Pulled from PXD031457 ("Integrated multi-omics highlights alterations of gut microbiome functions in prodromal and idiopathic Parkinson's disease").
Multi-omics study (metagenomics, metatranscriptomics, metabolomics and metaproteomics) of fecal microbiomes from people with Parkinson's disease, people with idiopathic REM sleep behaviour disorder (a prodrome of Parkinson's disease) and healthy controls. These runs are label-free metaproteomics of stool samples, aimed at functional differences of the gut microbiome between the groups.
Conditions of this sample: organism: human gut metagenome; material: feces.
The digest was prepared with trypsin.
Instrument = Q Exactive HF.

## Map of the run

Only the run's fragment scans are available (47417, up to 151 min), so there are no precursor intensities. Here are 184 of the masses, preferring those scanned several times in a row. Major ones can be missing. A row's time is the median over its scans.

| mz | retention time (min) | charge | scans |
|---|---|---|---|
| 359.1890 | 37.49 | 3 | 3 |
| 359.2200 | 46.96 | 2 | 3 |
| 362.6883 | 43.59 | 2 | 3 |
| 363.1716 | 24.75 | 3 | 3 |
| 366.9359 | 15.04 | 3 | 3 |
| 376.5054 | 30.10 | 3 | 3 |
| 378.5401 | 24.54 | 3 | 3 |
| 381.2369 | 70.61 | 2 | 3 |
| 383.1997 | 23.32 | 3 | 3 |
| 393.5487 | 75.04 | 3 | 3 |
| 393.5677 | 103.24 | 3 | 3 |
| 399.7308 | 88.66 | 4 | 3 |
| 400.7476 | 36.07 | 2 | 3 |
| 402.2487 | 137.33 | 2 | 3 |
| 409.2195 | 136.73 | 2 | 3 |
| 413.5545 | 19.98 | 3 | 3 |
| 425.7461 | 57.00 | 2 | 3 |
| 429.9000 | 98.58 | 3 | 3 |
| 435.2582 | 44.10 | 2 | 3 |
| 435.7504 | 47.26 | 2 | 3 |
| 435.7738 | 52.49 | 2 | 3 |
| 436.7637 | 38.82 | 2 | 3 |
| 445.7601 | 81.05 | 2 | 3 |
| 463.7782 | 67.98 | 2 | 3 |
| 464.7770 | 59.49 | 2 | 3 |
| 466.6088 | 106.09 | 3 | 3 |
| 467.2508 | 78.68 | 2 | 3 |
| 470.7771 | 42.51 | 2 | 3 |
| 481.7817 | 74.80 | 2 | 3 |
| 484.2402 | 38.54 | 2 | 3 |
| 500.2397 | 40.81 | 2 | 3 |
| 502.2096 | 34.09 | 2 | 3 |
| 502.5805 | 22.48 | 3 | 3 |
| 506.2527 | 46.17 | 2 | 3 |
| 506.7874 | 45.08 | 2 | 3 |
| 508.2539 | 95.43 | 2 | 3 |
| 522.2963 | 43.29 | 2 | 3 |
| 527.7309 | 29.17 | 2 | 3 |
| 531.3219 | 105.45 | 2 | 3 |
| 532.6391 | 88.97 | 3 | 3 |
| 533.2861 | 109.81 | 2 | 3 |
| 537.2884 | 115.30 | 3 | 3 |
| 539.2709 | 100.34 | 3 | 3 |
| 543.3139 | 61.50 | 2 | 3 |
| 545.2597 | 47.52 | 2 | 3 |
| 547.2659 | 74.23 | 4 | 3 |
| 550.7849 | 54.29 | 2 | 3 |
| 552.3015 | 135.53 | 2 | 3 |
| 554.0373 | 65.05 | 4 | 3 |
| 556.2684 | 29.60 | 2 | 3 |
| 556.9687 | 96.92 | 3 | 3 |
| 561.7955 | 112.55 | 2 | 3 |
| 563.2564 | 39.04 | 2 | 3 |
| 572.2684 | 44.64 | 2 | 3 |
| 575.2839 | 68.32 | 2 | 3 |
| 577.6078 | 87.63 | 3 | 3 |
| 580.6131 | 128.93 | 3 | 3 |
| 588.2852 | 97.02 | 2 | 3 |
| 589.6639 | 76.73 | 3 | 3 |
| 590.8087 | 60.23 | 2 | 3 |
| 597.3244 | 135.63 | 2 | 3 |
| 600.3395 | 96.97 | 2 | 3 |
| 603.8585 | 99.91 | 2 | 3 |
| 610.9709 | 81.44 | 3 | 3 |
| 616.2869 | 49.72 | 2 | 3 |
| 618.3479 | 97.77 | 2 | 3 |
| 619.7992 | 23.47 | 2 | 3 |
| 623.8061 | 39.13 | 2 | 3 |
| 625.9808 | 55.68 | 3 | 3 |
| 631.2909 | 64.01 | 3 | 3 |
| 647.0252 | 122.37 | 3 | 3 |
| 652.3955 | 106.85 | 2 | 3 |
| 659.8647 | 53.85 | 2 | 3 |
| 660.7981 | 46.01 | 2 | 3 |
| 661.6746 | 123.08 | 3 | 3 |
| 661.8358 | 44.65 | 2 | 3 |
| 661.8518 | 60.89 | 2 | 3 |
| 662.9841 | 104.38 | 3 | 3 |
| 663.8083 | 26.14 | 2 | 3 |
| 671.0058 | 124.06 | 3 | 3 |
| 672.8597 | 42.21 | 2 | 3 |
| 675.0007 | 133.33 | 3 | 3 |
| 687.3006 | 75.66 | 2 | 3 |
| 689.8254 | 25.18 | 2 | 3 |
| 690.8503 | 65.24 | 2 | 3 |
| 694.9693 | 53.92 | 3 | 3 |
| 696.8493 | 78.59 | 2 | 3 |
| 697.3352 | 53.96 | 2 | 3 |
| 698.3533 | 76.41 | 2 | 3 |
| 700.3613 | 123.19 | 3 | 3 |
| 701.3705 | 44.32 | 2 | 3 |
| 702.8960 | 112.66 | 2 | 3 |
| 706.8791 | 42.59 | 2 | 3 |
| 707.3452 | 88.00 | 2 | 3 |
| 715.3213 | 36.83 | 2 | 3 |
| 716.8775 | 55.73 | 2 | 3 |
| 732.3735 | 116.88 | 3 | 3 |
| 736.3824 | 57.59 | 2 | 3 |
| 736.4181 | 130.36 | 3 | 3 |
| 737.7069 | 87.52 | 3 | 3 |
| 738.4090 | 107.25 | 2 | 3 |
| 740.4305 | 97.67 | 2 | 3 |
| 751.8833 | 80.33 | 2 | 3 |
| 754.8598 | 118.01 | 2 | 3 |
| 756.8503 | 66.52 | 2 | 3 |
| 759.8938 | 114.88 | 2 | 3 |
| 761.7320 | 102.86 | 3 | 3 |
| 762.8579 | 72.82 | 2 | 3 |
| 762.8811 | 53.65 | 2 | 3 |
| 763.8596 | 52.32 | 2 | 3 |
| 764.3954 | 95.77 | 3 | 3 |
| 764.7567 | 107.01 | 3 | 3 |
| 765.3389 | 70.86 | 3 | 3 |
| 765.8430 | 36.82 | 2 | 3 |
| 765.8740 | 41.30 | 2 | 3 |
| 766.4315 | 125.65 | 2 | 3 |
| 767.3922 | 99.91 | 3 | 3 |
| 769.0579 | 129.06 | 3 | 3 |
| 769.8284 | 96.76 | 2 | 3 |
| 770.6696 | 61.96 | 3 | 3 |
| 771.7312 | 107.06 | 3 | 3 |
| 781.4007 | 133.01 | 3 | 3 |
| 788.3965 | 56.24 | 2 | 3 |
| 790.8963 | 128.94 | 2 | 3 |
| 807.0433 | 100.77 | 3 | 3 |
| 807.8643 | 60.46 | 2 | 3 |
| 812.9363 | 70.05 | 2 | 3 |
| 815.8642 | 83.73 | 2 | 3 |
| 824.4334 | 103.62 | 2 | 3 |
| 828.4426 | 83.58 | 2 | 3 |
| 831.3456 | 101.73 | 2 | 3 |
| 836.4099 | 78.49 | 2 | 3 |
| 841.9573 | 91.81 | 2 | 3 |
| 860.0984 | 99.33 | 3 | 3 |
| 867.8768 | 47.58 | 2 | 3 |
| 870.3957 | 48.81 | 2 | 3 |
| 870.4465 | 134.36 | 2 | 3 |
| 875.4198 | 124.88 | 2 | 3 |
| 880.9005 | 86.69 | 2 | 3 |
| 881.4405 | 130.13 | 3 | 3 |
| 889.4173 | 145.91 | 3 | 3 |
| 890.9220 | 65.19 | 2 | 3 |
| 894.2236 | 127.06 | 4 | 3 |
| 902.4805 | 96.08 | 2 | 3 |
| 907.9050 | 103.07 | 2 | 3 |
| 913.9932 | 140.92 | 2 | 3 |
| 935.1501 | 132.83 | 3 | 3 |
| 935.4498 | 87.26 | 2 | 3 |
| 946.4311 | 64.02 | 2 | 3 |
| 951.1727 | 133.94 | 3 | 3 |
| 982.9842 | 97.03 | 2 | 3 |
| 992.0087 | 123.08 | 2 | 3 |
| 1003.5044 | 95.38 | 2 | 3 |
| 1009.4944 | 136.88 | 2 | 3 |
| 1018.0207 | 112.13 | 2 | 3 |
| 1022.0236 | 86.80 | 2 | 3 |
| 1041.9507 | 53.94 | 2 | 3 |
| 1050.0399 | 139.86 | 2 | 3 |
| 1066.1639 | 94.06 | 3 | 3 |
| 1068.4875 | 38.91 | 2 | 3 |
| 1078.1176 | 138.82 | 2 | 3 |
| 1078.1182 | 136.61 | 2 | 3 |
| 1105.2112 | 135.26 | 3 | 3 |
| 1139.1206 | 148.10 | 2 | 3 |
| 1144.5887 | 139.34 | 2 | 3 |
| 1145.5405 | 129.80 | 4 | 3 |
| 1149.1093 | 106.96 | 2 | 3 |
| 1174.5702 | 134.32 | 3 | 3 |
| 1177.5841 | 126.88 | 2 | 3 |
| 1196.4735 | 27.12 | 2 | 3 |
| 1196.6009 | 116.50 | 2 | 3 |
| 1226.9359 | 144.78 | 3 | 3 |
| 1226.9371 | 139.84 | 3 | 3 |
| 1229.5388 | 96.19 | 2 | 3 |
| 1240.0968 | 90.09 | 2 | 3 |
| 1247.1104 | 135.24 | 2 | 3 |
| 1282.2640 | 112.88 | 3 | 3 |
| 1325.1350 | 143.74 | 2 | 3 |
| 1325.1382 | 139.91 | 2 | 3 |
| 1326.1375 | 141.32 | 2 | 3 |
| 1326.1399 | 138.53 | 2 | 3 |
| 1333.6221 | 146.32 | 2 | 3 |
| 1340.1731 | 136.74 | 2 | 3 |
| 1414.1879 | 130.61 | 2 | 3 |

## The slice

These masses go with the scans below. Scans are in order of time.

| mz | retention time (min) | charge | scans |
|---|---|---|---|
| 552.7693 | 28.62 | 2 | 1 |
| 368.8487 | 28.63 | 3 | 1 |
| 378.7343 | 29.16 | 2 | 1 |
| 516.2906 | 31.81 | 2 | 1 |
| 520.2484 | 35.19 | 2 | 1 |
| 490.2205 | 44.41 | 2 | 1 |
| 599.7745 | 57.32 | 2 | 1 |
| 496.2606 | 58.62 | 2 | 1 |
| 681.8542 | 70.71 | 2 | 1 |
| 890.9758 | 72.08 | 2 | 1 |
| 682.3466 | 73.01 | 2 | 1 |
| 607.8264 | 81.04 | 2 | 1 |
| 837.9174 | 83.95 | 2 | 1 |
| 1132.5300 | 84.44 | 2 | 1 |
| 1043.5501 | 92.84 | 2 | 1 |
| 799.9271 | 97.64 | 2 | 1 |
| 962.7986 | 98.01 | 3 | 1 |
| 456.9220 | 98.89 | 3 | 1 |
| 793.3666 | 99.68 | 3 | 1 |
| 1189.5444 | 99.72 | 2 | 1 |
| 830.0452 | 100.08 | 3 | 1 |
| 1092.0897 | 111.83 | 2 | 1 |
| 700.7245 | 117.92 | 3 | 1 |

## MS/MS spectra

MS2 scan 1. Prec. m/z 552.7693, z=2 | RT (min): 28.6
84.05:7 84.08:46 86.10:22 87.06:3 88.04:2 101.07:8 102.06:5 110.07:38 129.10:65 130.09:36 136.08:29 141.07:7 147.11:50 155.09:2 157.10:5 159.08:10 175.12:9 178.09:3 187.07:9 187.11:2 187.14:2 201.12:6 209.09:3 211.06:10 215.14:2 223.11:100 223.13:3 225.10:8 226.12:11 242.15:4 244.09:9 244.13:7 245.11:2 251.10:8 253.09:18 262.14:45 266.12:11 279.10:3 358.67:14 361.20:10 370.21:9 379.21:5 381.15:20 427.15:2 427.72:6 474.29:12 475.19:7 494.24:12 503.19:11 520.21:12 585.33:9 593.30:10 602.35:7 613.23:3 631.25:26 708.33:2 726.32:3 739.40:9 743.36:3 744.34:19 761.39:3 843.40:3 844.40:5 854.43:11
Marked peaks:
ion	m/z
y1 +K	147.11
y2 +D	262.14
y3 +V	361.20
y4 +L	474.29
y5 +Q	602.35
y6 +H	739.40
y6^2	370.21
y7 +D	854.43
y7^2	427.72
b2 +SY	251.10
b4 +DH	503.19
b5 +Q	631.25
b6 +L	744.34
b7 +V	843.40
y1-H2O	129.10
y1-NH3	130.09
y2-H2O	244.13
y2-NH3	245.11
y5-NH3	585.33
b5-H2O	613.23
b6-H2O	726.32
a2	223.11
a4	475.19
int. DH-CO	225.10
int. QL	242.15
int. DH	253.09
int. HQ	266.12
int. YD	279.10
int. HQL	379.21
int. DHQ	381.15
int. DHQL	494.24
imm. Q-NH3	84.05
imm. K-NH3	84.08
imm. L/I	86.10
imm. D	88.04
imm. Q	101.07
imm. H	110.07
imm. Y	136.08
Best candidate: SYDHQLVDK (99%)

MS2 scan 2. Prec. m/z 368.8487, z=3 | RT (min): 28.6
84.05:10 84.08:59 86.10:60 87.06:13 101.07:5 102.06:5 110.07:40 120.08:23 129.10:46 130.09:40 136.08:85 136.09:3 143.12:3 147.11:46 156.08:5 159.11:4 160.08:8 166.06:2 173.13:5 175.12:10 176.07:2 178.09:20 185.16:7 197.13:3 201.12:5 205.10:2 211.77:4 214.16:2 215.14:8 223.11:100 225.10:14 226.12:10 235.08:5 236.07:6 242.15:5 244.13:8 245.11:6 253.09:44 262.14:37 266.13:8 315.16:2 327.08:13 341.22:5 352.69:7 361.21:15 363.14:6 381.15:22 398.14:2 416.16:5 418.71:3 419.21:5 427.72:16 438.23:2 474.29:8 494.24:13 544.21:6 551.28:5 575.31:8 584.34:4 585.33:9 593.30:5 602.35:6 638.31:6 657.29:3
Same neutral mass as scan 1, at another charge and at about the same time. The peaks in common include that scan's y1, y2, y3, y4, y5 and y7^2.
Marked peaks:
ion	m/z
y1 +K	147.11
y2 +D	262.14
y3 +V	361.21
y4 +L	474.29
y5 +Q	602.35
y7^2 +DH	427.72
y1-H2O	129.10
y1-NH3	130.09
y2-H2O	244.13
y2-NH3	245.11
y5-H2O	584.34
y5-NH3	585.33
y7-H2O^2	418.71
y7-NH3^2	419.21
a2	223.11
int. QL-CO	214.16
int. DH-CO	225.10
int. QL	242.15
int. DH	253.09
int. HQ	266.13
int. QLV	341.22
int. DHQ	381.15
int. YDH	416.16
int. DHQL	494.24
imm. Q-NH3	84.05
imm. K-NH3	84.08
imm. L/I	86.10
imm. Q	101.07
imm. H	110.07
imm. Y	136.08
Best candidate: SYDHQLVDK (99%)

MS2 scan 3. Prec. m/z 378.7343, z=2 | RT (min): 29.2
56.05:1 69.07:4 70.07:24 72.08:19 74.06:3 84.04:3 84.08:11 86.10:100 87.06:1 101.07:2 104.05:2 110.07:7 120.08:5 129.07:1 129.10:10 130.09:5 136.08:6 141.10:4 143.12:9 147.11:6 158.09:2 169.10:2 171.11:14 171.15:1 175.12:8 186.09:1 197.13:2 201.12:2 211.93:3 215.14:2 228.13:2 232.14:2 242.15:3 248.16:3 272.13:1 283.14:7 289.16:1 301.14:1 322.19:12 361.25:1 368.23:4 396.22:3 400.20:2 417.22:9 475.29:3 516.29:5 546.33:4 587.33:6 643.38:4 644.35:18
Marked peaks:
ion	m/z
y1 +K	147.11
y2 +T	248.16
y3 +I	361.25
y4 +N	475.29
y5 +A	546.33
y6 +P	643.38
y6^2	322.19
b4	396.22
y1-H2O	129.10
y1-NH3	130.09
a4	368.23
int. PA-CO	141.10
int. AN-CO	158.09
int. PA	169.10
int. AN	186.09
int. IT-H2O	197.13
int. IT	215.14
int. NI	228.13
int. PAN	283.14
imm. P	70.07
imm. T	74.06
imm. K-NH3	84.08
imm. L/I	86.10
imm. N	87.06
Best candidate: IPANITK (95%)

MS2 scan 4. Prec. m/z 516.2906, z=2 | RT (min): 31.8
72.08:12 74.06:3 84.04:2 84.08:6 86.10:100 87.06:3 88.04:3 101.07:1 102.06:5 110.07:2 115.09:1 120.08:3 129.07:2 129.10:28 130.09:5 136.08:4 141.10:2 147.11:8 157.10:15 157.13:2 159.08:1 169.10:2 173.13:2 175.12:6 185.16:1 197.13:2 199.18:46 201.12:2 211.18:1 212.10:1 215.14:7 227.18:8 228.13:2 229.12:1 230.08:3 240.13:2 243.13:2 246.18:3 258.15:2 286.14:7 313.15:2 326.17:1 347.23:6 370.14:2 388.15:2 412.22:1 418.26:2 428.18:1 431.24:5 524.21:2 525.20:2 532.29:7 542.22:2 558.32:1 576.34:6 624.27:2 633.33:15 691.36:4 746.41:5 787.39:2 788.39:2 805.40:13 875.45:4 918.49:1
Marked peaks:
ion	m/z
y1 +K	147.11
y2 +V	246.18
y3 +T	347.23
y4 +A	418.26
y6 +GT	576.34
y7 +D	691.36
y8 +N	805.40
y9 +I	918.49
b2 +LI	227.18
y1-H2O	129.10
y1-NH3	130.09
y6-H2O	558.32
y8-H2O	787.39
a2	199.18
int. GT	159.08
int. TV-CO	173.13
int. TV	201.12
int. IN	228.13
int. ND	230.08
int. NDGT	388.15
imm. V	72.08
imm. T	74.06
imm. K-NH3	84.08
imm. L/I	86.10
imm. N	87.06
imm. D	88.04
Best candidate: LINDGTATVK (99%)

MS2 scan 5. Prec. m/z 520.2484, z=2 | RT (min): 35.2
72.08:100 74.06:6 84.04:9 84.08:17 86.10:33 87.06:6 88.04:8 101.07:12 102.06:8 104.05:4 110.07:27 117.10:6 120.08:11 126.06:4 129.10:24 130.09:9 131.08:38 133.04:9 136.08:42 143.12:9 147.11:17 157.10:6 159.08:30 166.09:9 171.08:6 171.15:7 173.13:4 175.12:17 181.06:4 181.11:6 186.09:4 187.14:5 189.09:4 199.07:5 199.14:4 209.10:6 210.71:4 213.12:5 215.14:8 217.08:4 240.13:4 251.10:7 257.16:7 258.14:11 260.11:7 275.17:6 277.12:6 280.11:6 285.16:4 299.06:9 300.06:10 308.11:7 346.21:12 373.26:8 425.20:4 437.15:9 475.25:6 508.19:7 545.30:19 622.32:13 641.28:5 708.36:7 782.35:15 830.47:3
Marked peaks:
ion	m/z
y1 +K	147.11
y2 +Q	275.17
y3 +A	346.21
y4 +E	475.25
y5 +F	622.32
y6 +C[+57.0215]	782.35
b2 +SA	159.08
b3 +V	258.14
y1-H2O	129.10
y1-NH3	130.09
y2-H2O	257.16
b3-H2O	240.13
a2	131.08
int. C[+57.0215]FE	437.15
int. C[+57.0215]FEA	508.19
imm. V	72.08
imm. E-H2O	84.04
imm. K-NH3	84.08
imm. Q	101.07
imm. E	102.06
imm. F	120.08
imm. C(cam)	133.04
Best candidate: SAVC[+57.0215]FEAQK (99%)

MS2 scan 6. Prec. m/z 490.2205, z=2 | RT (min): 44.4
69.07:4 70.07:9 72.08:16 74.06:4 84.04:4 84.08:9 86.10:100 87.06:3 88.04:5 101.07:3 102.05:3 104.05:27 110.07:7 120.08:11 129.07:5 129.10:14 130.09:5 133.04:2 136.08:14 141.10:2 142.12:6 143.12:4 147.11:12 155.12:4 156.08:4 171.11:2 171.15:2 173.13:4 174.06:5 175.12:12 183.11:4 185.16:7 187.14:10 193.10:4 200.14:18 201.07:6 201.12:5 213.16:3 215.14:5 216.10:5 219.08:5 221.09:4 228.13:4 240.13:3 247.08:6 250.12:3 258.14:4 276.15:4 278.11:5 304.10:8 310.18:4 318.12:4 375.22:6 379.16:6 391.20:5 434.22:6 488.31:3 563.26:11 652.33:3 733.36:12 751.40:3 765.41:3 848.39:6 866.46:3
Marked peaks:
ion	m/z
y1 +R	175.12
y3 +VC[+57.0215]	434.22
y4 +E	563.26
y6 +GI	733.36
y7 +D	848.39
b2 +MD	247.08
b3 +G	304.10
y2-NH3	318.12
a2	219.08
int. GI-CO	143.12
int. GI	171.11
imm. V	72.08
imm. E-H2O	84.04
imm. L/I	86.10
imm. D	88.04
imm. E	102.05
imm. M	104.05
imm. C(cam)	133.04
Best candidate: MDGIEVC[+57.0215]R (99%)

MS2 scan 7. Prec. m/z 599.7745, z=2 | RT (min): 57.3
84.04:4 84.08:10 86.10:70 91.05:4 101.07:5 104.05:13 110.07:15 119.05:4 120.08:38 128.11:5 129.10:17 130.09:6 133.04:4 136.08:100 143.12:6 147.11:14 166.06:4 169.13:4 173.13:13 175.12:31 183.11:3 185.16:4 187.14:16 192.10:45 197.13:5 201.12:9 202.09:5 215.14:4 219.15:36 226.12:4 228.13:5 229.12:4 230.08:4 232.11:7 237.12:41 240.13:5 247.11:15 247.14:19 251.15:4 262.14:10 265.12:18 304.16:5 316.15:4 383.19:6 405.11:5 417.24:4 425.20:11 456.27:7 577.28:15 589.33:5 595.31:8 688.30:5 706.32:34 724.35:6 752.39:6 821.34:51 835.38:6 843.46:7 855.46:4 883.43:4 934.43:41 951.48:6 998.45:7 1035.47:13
Marked peaks:
ion	m/z
y1 +R	175.12
y2 +E	304.16
y3 +L	417.24
y4 +C[+57.0215]	577.28
y5 +E	706.32
y6 +D	821.34
y7 +I	934.43
y8 +T	1035.47
b2 +YT	265.12
y5-H2O	688.30
b2-H2O	247.11
a2	237.12
int. TI-CO	187.14
int. TI-H2O	197.13
int. ID-CO	201.12
int. TI	215.14
int. ID	229.12
int. DEC[+57.0215]	405.11
imm. E-H2O	84.04
imm. L/I	86.10
imm. C(cam)	133.04
imm. Y	136.08
Best candidate: YTIDEC[+57.0215]LER (99%)

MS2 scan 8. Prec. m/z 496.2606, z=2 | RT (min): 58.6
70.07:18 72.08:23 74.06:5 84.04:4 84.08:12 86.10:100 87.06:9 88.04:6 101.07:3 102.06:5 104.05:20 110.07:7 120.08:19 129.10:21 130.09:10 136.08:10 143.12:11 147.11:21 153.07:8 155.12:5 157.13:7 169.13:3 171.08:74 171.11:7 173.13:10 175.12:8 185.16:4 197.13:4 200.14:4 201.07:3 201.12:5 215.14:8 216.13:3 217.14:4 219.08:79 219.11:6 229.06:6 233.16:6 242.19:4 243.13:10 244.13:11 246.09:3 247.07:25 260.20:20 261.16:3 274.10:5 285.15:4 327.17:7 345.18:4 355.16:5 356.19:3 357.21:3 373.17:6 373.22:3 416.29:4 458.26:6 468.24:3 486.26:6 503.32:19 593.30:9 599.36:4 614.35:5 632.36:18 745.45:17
Marked peaks:
ion	m/z
y1 +K	147.11
y2 +I	260.20
y4 +GV	416.29
y5 +S	503.32
y6 +E	632.36
y7 +L	745.45
b2 +DM	247.07
y1-H2O	129.10
y1-NH3	130.09
y2-H2O	242.19
y6-H2O	614.35
b2-H2O	229.06
a1	88.04
a2	219.08
int. LE-CO	215.14
int. LE	243.13
int. SGV	244.13
int. ESG	274.10
int. SGVI	357.21
int. ESGV	373.17
imm. V	72.08
imm. E-H2O	84.04
imm. K-NH3	84.08
imm. L/I	86.10
imm. E	102.06
imm. M	104.05
Best candidate: DMLESGVIK (99%)

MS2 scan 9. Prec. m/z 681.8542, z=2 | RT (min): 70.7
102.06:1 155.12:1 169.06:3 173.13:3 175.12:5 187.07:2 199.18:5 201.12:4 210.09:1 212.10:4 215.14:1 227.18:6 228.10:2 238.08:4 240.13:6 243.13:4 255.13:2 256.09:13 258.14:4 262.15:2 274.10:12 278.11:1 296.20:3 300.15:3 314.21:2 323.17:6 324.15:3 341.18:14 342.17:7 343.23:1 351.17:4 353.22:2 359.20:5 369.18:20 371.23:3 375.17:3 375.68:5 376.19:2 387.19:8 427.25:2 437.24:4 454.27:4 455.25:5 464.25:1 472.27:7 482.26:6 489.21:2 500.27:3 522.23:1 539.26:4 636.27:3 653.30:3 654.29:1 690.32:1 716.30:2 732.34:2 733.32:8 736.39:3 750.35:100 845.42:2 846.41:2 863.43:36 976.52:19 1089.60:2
Marked peaks:
ion	m/z
y1 +R	175.12
y2 +S	262.15
y3 +N	376.19
y4 +Y	539.26
y5 +N	653.30
y6 +P	750.35
y6^2	375.68
y7 +L	863.43
y8 +L	976.52
y9 +L	1089.60
b2 +EG	187.07
b3 +S	274.10
b4 +L	387.19
b5 +L	500.27
y4-NH3	522.23
y5-NH3	636.27
y6-H2O	732.34
y6-NH3	733.32
y7-H2O	845.42
y7-NH3	846.41
b2-H2O	169.06
b3-H2O	256.09
b4-H2O	369.18
b5-H2O	482.26
a1	102.06
a5	472.27
int. SL-CO	173.13
int. LL-CO	199.18
int. SL	201.12
int. PN	212.10
int. LL	227.18
int. GSL-H2O	240.13
int. GSL	258.14
int. NY	278.11
int. SLL-H2O	296.20
int. SLL	314.21
int. GSLL	371.23
int. PNY	375.17
int. PNYN	489.21
Best candidate: EGSLLLPNYNSR (99%)

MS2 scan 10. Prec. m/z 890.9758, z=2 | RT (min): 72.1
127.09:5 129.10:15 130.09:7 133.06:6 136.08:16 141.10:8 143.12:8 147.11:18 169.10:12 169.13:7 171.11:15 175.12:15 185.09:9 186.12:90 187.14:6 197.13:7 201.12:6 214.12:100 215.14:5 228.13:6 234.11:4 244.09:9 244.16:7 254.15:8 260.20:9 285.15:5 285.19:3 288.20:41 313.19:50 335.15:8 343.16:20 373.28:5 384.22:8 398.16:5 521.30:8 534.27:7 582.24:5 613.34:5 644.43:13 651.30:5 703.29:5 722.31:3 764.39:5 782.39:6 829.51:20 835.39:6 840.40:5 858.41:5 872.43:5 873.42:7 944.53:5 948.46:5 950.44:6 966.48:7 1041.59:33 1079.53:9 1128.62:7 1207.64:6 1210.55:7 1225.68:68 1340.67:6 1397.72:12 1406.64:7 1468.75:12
Marked peaks:
ion	m/z
y1 +K	147.11
y2 +I	260.20
y3 +L	373.28
y6 +GTL	644.43
y8 +GQ	829.51
y9 +D	944.53
y10 +P	1041.59
y10^2	521.30
y11 +S	1128.62
y12 +P	1225.68
y12^2	613.34
y14 +GD	1397.72
y15 +A	1468.75
b2 +NV	214.12
b3 +V	313.19
b4 +A	384.22
y1-H2O	129.10
y1-NH3	130.09
a2	186.12
a3	285.19
int. VA-CO	143.12
int. VA	171.11
int. PS	185.09
int. TL-CO	187.14
int. TL-H2O	197.13
int. TL	215.14
int. VAG	228.13
int. AGD	244.09
int. VAGD	343.16
int. PDGQ	398.16
Best candidate: NVVAGDPSPDGQGTLLIK (99%)

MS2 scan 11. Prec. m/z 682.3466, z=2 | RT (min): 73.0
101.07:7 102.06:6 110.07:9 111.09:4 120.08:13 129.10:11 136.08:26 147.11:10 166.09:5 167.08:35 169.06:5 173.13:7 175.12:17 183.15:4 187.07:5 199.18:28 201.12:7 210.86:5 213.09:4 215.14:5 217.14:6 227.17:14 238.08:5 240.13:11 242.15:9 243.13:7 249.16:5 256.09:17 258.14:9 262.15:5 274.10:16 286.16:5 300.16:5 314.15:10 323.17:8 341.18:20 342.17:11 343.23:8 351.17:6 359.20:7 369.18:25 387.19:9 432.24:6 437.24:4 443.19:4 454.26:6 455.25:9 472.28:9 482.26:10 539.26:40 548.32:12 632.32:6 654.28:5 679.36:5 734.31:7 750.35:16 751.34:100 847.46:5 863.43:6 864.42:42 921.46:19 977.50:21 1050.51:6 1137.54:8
Compared with scan 9, the neutral mass is about 0.98 Da heavier. The peaks in common include that scan's b2, b3, b4, y1, y2 and y4. Shifted by that mass: that scan's y5 to 654.28, y6 to 751.34, y7 to 864.42, y8 to 977.50.
Marked peaks:
ion	m/z
y1 +R	175.12
y2 +S	262.15
y4 +YN	539.26
y5 +N[+0.9840]	654.28
y6 +P	751.34
y7 +L	864.42
y8 +L	977.50
b2 +EG	187.07
b3 +S	274.10
b4 +L	387.19
y6-NH3	734.31
b2-H2O	169.06
b3-H2O	256.09
b4-H2O	369.18
b5-H2O	482.26
a1	102.06
int. SL-CO	173.13
int. LL-CO	199.18
int. SL	201.12
int. PN[+0.9840]	213.09
int. LL	227.17
int. GSL-H2O	240.13
int. GSL	258.14
imm. Y	136.08
Best candidate: EGSLLLPN[+0.9840]YNSR (98%)

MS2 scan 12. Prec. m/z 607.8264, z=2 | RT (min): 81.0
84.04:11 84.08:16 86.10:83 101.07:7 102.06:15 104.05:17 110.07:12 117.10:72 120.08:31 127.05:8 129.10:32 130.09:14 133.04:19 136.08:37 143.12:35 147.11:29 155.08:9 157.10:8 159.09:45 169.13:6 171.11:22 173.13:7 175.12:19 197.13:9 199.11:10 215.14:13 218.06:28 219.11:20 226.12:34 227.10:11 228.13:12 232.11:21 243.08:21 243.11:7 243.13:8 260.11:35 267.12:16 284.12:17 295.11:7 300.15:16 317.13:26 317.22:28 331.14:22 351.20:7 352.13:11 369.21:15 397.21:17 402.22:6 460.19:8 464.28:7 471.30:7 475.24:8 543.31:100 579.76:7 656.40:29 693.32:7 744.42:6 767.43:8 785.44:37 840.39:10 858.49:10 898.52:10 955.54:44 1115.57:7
Marked peaks:
ion	m/z
y1 +K	147.11
y3 +GL	317.22
y5 +PE	543.31
y6 +L	656.40
y7 +E	785.44
y8 +I	898.52
y9 +G	955.54
y10 +C[+57.0215]	1115.57
b2 +VC[+57.0215]	260.11
b3 +G	317.13
y1-H2O	129.10
y1-NH3	130.09
y7-H2O	767.43
a2	232.11
int. PEG	284.12
int. GIE	300.15
int. C[+57.0215]GI	331.14
int. LPEG	397.21
int. C[+57.0215]GIE	460.19
imm. E-H2O	84.04
imm. K-NH3	84.08
imm. L/I	86.10
imm. E	102.06
imm. C(cam)	133.04
Best candidate: VC[+57.0215]GIELPEGLK (99%)

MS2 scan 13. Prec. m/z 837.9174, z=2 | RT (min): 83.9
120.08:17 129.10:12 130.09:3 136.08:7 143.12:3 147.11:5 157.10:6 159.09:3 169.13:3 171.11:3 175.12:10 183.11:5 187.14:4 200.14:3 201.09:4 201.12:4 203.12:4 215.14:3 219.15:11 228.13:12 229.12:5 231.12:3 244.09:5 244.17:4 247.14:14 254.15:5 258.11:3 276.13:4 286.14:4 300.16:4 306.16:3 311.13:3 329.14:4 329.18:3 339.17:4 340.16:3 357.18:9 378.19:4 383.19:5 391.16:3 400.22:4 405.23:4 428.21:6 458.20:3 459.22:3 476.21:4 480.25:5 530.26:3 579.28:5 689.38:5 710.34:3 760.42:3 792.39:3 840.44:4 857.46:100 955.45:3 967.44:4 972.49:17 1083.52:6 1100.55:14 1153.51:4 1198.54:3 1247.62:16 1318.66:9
Marked peaks:
ion	m/z
y1 +R	175.12
y2 +M	306.16
y3 +V	405.23
y6 +GNI	689.38
y7 +A	760.42
y8 +P	857.46
y9 +D	972.49
y10 +Q	1100.55
y11 +F	1247.62
y12 +A	1318.66
b3 +AGV	228.13
b4 +E	357.18
b5 +A	428.21
y8-NH3	840.44
y10-NH3	1083.52
b4-H2O	339.17
a3	200.14
a4	329.18
a5	400.22
int. GV-CO	129.10
int. GV	157.10
int. EA	201.09
int. VE-CO	201.12
int. VM-CO	203.12
int. VE	229.12
int. VM	231.12
int. QD	244.09
int. GVE	286.14
int. VEA	300.16
int. PAGN	340.16
int. FQD	391.16
int. EAFQ	476.21
imm. F	120.08
Best candidate: AGVEAFQDPAGNIVMR (99%)

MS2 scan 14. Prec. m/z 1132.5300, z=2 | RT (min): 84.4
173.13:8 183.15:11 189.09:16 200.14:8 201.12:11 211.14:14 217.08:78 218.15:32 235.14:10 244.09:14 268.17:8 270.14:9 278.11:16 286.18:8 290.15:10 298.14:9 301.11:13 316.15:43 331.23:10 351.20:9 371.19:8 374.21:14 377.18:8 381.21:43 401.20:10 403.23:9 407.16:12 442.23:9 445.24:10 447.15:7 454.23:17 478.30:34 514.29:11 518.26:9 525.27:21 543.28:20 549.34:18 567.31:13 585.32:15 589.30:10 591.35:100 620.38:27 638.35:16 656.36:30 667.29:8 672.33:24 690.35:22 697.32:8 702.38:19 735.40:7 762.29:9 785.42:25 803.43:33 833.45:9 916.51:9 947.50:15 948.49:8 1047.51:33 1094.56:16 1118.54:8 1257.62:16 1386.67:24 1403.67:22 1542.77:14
Marked peaks:
ion	m/z
y2 +AK	218.15
y3 +Y	381.21
y5 +PI	591.35
y7 +NQ	833.45
y8 +N	947.50
y9 +F	1094.56
y10 +Y	1257.62
y11 +E	1386.67
y13 +GV	1542.77
b2 +SE	217.08
b3 +V	316.15
y2-H2O	200.14
y2-NH3	201.12
y6-NH3	702.38
b3-H2O	298.14
b7-NH3	762.29
a2	189.09
int. NEG	301.11
int. PIY	374.21
int. VYN	377.18
int. YNE	407.16
int. PIYA	445.24
Best candidate: SEVYNEGVEYFNNQPIYAK (99%)

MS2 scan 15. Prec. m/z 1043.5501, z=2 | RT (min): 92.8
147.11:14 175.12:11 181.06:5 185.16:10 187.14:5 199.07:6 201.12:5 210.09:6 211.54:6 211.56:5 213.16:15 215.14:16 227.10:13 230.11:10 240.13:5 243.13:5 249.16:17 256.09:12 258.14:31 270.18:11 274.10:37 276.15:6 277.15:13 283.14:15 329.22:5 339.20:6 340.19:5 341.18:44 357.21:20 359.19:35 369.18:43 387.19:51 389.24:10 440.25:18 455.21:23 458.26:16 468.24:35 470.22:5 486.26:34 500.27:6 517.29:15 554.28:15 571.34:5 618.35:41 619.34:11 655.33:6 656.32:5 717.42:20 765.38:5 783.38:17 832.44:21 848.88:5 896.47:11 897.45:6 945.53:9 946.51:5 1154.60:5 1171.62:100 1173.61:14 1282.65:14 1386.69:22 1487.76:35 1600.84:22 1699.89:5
Marked peaks:
ion	m/z
y1 +K	147.11
y2 +E	276.15
y3 +I	389.24
y4 +Q	517.29
y5 +T	618.35
y6 +V	717.42
y7 +D	832.44
y8 +I	945.53
y10 +PE	1171.62
y12 +SQ	1386.69
y13 +T	1487.76
y14 +I	1600.84
y15 +V	1699.89
b3 +ESG	274.10
b4 +L	387.19
b5 +V	486.26
y2-H2O	258.14
y4-NH3	500.27
y10-NH3	1154.60
y11-NH3	1282.65
b2-H2O	199.07
b3-H2O	256.09
b4-H2O	369.18
b5-H2O	468.24
a4	359.19
a5	458.26
int. LV-CO	185.16
int. IT-CO	187.14
int. VT	201.12
int. LV	213.16
int. IT	215.14
int. PE	227.10
int. TQ	230.11
int. EI	243.13
int. GLV	270.18
int. PEI	340.19
int. SGLV	357.21
int. PEID	455.21
int. PEIDV	554.28
int. PEIDVT	655.33
Best candidate: ESGLVITSQPEIDVTQIEK (99%)

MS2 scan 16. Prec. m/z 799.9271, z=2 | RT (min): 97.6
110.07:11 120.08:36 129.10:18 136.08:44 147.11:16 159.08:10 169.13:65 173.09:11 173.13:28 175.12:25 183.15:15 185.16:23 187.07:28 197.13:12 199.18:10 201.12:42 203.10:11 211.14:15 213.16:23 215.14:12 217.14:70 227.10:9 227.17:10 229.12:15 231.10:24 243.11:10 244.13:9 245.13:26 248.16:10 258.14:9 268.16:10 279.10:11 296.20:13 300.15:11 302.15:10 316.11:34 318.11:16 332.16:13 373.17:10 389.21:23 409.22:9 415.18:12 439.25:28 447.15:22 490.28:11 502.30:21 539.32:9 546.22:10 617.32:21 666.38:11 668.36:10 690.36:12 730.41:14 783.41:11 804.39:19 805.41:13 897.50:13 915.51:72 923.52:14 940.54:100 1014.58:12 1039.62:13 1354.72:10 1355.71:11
Marked peaks:
ion	m/z
y1 +K	147.11
y3 +NQ	389.21
y4 +L	502.30
y5 +D	617.32
y6 +L	730.41
y8 +PL	940.54
y9 +V	1039.62
y12 +GEE	1354.72
b2 +IM	245.13
b3 +G	302.15
y1-H2O	129.10
y2-NH3	258.14
y8-NH3	923.52
a2	217.14
int. GEE	316.11
int. MGE	318.11
int. GEEV	415.18
int. EVPL	439.25
int. MGEE	447.15
int. PLLDLN	666.38
y12 13C	1355.71
Best candidate: IMGEEVPLLDLNQK (99%)

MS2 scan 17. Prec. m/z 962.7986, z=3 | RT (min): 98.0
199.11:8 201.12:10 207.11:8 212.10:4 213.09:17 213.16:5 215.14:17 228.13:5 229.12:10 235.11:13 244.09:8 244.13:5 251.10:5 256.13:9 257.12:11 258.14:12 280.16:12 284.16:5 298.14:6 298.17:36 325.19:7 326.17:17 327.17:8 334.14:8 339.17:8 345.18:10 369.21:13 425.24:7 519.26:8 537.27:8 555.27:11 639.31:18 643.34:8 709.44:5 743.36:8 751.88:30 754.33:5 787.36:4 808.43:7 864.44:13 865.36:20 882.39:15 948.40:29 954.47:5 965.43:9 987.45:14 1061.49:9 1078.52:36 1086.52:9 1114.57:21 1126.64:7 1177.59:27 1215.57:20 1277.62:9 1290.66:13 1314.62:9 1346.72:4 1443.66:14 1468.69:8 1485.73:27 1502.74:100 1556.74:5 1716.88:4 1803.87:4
Marked peaks: no ion series assigned
Best candidate: unassigned

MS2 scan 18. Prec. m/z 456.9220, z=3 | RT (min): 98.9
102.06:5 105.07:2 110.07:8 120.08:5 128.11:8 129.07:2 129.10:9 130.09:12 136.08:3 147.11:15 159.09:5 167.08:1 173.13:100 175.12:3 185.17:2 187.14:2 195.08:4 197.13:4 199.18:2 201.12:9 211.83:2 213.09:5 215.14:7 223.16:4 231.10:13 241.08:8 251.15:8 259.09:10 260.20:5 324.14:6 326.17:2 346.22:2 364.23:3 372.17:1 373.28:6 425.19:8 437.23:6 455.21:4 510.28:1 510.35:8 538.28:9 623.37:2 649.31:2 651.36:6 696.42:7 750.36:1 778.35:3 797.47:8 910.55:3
Marked peaks:
ion	m/z
y1 +K	147.11
y2 +I	260.20
y3 +L	373.28
y3^2	187.14
y5 +WH	696.42
y6 +T	797.47
y7 +L	910.55
b2 +SI	201.12
y1-H2O	129.10
y1-NH3	130.09
a2	173.13
int. LT-H2O	197.13
int. LT	215.14
int. HL-CO	223.16
int. EE-CO	231.10
int. EE-H2O	241.08
int. HL	251.15
int. EE	259.09
int. WH	324.14
int. HLI	364.23
int. IEE	372.17
int. TWH	425.19
int. WHL	437.23
int. LTWH	538.28
imm. E	102.06
imm. H	110.07
imm. W	159.09
Best candidate: SIEELTWHLIK (99%)

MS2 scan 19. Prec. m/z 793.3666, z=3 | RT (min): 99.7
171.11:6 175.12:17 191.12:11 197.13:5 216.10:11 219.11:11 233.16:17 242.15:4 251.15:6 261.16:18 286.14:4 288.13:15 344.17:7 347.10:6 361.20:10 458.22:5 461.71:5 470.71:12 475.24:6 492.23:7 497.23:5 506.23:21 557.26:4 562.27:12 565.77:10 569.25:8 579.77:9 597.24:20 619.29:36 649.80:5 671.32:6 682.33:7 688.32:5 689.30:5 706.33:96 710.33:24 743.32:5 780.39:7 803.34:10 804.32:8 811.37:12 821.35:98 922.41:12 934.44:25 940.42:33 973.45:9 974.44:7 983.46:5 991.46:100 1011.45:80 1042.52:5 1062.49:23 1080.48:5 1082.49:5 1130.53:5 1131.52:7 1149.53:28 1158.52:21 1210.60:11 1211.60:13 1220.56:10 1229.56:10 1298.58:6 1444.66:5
Marked peaks:
ion	m/z
y1 +R	175.12
y2 +W	361.20
y3 +N	475.24
y4 +S	562.27
y5 +G	619.29
y6 +S	706.33
y7 +D	821.35
y8 +L	934.44
y9 +G	991.46
y10 +A	1062.49
y11 +S	1149.53
y12 +A	1220.56
b3 +AC[+57.0215]D	347.10
b5 +LH	597.24
b6 +L	710.33
b7 +T	811.37
b8 +E	940.42
b8^2	470.71
b9 +A	1011.45
b9^2	506.23
b10 +F	1158.52
b10^2	579.77
b11 +A	1229.56
b14 +SAG	1444.66
y2-NH3	344.17
y3-NH3	458.22
y6-H2O	688.32
y6-NH3	689.30
y7-H2O	803.34
y7-NH3	804.32
y9-H2O	973.45
y9-NH3	974.44
y11-H2O	1131.52
b8-H2O	922.41
b8-H2O^2	461.71
b9-H2O^2	497.23
b12-H2O	1298.58
b12-H2O^2	649.80
a5	569.25
a6	682.33
a9	983.46
a10	1130.53
int. GL	171.11
int. AF-CO	191.12
int. SAG	216.10
int. AF	219.11
int. AGL	242.15
int. LH	251.15
Best candidate: AC[+57.0215]DLHLTEAFASAGLDSGSNWR (99%)

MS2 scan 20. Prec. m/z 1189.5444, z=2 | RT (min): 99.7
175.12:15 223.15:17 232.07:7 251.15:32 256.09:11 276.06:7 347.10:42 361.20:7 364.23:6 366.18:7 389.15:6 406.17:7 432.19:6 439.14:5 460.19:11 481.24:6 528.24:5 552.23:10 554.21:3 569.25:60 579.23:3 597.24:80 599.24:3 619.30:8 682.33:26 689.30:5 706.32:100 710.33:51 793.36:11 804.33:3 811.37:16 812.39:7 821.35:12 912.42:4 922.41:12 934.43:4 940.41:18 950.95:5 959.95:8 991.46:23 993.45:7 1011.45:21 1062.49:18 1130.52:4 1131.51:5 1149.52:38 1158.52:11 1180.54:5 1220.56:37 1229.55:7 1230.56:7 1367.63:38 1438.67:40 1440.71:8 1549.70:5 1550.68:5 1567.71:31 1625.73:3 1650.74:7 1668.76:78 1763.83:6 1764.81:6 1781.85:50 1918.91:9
Same neutral mass as scan 19, at another charge and at about the same time. Shared peaks include scan 19's y2, y6, y7, y8, y9, y10, y11 and y12.
Marked peaks:
ion	m/z
y1 +R	175.12
y2 +W	361.20
y6	706.32
y7 +D	821.35
y8 +L	934.43
y9 +G	991.46
y10 +A	1062.49
y11 +S	1149.52
y12 +A	1220.56
y13 +F	1367.63
y14 +A	1438.67
y15 +E	1567.71
y16 +T	1668.76
y17 +L	1781.85
y18 +H	1918.91
y18^2	959.95
b2 +AC[+57.0215]	232.07
b3 +D	347.10
b4 +L	460.19
b5 +H	597.24
b6 +L	710.33
b7 +T	811.37
b8 +E	940.41
b9 +A	1011.45
b10 +F	1158.52
b11 +A	1229.55
y6-NH3	689.30
y7-NH3	804.33
y11-H2O	1131.51
y15-H2O	1549.70
y15-NH3	1550.68
y16-H2O	1650.74
y17-H2O	1763.83
y17-NH3	1764.81
y18-H2O^2	950.95
b5-H2O	579.23
b7-H2O	793.36
b8-H2O	922.41
b9-H2O	993.45
a4	432.19
a5	569.25
a6	682.33
a8	912.42
a10	1130.52
precursor-H2O^2	1180.54
int. LH-CO	223.15
int. LH	251.15
int. C[+57.0215]D	276.06
int. LHL	364.23
int. DLH	366.18
int. C[+57.0215]DL	389.15
int. HLTE	481.24
b11 13C	1230.56
Best candidate: AC[+57.0215]DLHLTEAFASAGLDSGSNWR (99%)

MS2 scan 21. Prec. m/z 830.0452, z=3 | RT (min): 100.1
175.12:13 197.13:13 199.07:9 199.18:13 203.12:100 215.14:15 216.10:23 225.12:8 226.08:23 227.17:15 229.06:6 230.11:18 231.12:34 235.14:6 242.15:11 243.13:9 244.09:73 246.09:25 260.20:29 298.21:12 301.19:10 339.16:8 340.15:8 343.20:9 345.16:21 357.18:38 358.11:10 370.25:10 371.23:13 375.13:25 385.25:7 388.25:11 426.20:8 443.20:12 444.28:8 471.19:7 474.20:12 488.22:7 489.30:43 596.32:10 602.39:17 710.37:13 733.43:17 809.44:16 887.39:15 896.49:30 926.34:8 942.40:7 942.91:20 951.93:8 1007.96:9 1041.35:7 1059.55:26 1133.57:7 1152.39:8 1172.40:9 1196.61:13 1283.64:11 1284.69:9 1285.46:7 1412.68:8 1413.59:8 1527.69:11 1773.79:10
Marked peaks:
ion	m/z
y2 +LK	260.20
y3 +Q	388.25
y4 +T	489.30
y5 +I	602.39
y6 +M	733.43
y7 +Y	896.49
y8 +Y	1059.55
y9 +H	1196.61
y10 +S	1283.64
y11 +E	1412.68
y12 +D	1527.69
y14 +DM	1773.79
y14^2	887.39
y16^2 +LQ	1007.96
b2 +VM	231.12
b3 +N	345.16
b4 +E	474.20
y3-H2O	370.25
y3-NH3	371.23
y15-NH3^2	942.91
a2	203.12
int. IT-H2O	197.13
int. IT	215.14
int. NE-CO	216.10
int. EL-H2O	225.12
int. NE-H2O	226.08
int. TQ	230.11
int. LQ	242.15
int. EL	243.13
int. NE	244.09
int. MN	246.09
int. NEL-H2O	339.16
int. ITQ	343.20
int. NEL	357.18
int. MNE	375.13
int. MNEL	488.22
Best candidate: VMNELQDMDESHYYMITQLK (99%)

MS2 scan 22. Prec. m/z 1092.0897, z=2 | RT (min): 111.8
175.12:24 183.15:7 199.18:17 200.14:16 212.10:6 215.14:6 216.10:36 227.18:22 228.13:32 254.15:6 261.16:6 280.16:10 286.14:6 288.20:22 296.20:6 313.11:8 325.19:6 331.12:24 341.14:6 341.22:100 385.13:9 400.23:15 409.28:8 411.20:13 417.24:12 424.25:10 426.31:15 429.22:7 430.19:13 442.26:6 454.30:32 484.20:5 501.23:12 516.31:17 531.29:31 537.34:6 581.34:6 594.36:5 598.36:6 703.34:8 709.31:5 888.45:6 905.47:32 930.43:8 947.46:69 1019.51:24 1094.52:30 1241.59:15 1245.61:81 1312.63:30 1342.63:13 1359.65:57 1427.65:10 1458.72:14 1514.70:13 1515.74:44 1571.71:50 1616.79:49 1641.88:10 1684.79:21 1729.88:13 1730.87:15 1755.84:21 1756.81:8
Marked peaks:
ion	m/z
y1 +R	175.12
y2 +L	288.20
y3 +E	417.24
y4 +V	516.31
y7 +PYE	905.47
y8 +N	1019.51
y10 +PE	1245.61
y11 +N	1359.65
y12 +V	1458.72
y13 +G	1515.74
y14 +T	1616.79
y15 +L	1729.88
b2 +II	227.18
b3 +N	341.22
b4 +L	454.30
y7-NH3	888.45
y11-NH3	1342.63
a2	199.18
a4	426.31
int. IN-CO	200.14
int. NP	212.10
int. LT	215.14
int. IN	228.13
int. NPE	341.14
int. NLLT	442.26
y15 13C	1730.87
Best candidate: IINLLTGVNPENPYEVELR (99%)

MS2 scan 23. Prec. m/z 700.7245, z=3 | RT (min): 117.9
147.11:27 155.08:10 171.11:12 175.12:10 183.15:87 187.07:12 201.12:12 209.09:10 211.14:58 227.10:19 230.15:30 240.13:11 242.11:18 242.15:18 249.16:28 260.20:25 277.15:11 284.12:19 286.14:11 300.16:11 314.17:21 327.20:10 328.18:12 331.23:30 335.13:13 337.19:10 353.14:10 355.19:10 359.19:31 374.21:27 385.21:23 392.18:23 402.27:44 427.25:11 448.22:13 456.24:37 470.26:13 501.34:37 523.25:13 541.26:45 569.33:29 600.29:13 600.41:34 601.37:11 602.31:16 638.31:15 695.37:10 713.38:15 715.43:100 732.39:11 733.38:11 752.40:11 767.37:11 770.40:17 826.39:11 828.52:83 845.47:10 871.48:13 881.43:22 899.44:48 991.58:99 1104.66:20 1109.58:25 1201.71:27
Marked peaks:
ion	m/z
y1 +K	147.11
y2 +L	260.20
y3 +A	331.23
y4 +A	402.27
y5 +V	501.34
y6 +V	600.41
y7 +D	715.43
y8 +L	828.52
y9 +Y	991.58
y10 +L	1104.66
y11 +P	1201.71
y17^2	871.48
b2 +TK	230.15
b3 +E	359.19
b6 +P[+15.9949]GA	600.29
b7 +L	713.38
b8 +G	770.40
b9 +E	899.44
b11 +PL	1109.58
b7-H2O	695.37
b9-H2O	881.43
int. LG	171.11
int. PL-CO	183.15
int. GE	187.07
int. EP-H2O	209.09
int. PL	211.14
int. EP	227.10
int. P[+15.9949]GA	242.11
int. GAL	242.15
int. LY-CO	249.16
int. LY	277.15
int. GEP	284.12
int. LGE	300.16
int. DVV	314.17
int. LDV	328.18
int. P[+15.9949]GAL	355.19
int. PLY	374.21
int. DVVA	385.21
int. YLD	392.18
int. LDVV	427.25
int. P[+15.9949]GALGE	541.26
int. PLYLD	602.31
Best candidate: TKEP[+15.9949]GALGEPLYLDVVAALK (70%)

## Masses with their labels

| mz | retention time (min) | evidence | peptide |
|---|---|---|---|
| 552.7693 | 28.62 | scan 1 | SYDHQLVDK |
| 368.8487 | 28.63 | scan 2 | SYDHQLVDK |
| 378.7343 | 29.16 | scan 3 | IPANITK |
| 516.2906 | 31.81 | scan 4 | LINDGTATVK |
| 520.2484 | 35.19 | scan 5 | SAVC[+57.0215]FEAQK |
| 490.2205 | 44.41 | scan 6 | MDGIEVC[+57.0215]R |
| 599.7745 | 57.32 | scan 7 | YTIDEC[+57.0215]LER |
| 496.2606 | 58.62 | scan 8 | DMLESGVIK |
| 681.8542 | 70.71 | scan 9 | EGSLLLPNYNSR |
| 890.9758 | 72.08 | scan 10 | NVVAGDPSPDGQGTLLIK |
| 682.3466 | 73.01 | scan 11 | EGSLLLPN[+0.9840]YNSR |
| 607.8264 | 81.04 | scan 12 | VC[+57.0215]GIELPEGLK |
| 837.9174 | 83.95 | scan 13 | AGVEAFQDPAGNIVMR |
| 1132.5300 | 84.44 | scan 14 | SEVYNEGVEYFNNQPIYAK |
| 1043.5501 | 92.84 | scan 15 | ESGLVITSQPEIDVTQIEK |
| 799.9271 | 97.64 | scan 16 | IMGEEVPLLDLNQK |
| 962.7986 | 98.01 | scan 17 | not assigned |
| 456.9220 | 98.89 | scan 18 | SIEELTWHLIK |
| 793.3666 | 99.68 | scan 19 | AC[+57.0215]DLHLTEAFASAGLDSGSNWR |
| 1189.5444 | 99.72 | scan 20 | AC[+57.0215]DLHLTEAFASAGLDSGSNWR |
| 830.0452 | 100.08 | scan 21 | VMNELQDMDESHYYMITQLK |
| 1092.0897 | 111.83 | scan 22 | IINLLTGVNPENPYEVELR |
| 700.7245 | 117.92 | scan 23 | TKEP[+15.9949]GALGEPLYLDVVAALK (uncertain) |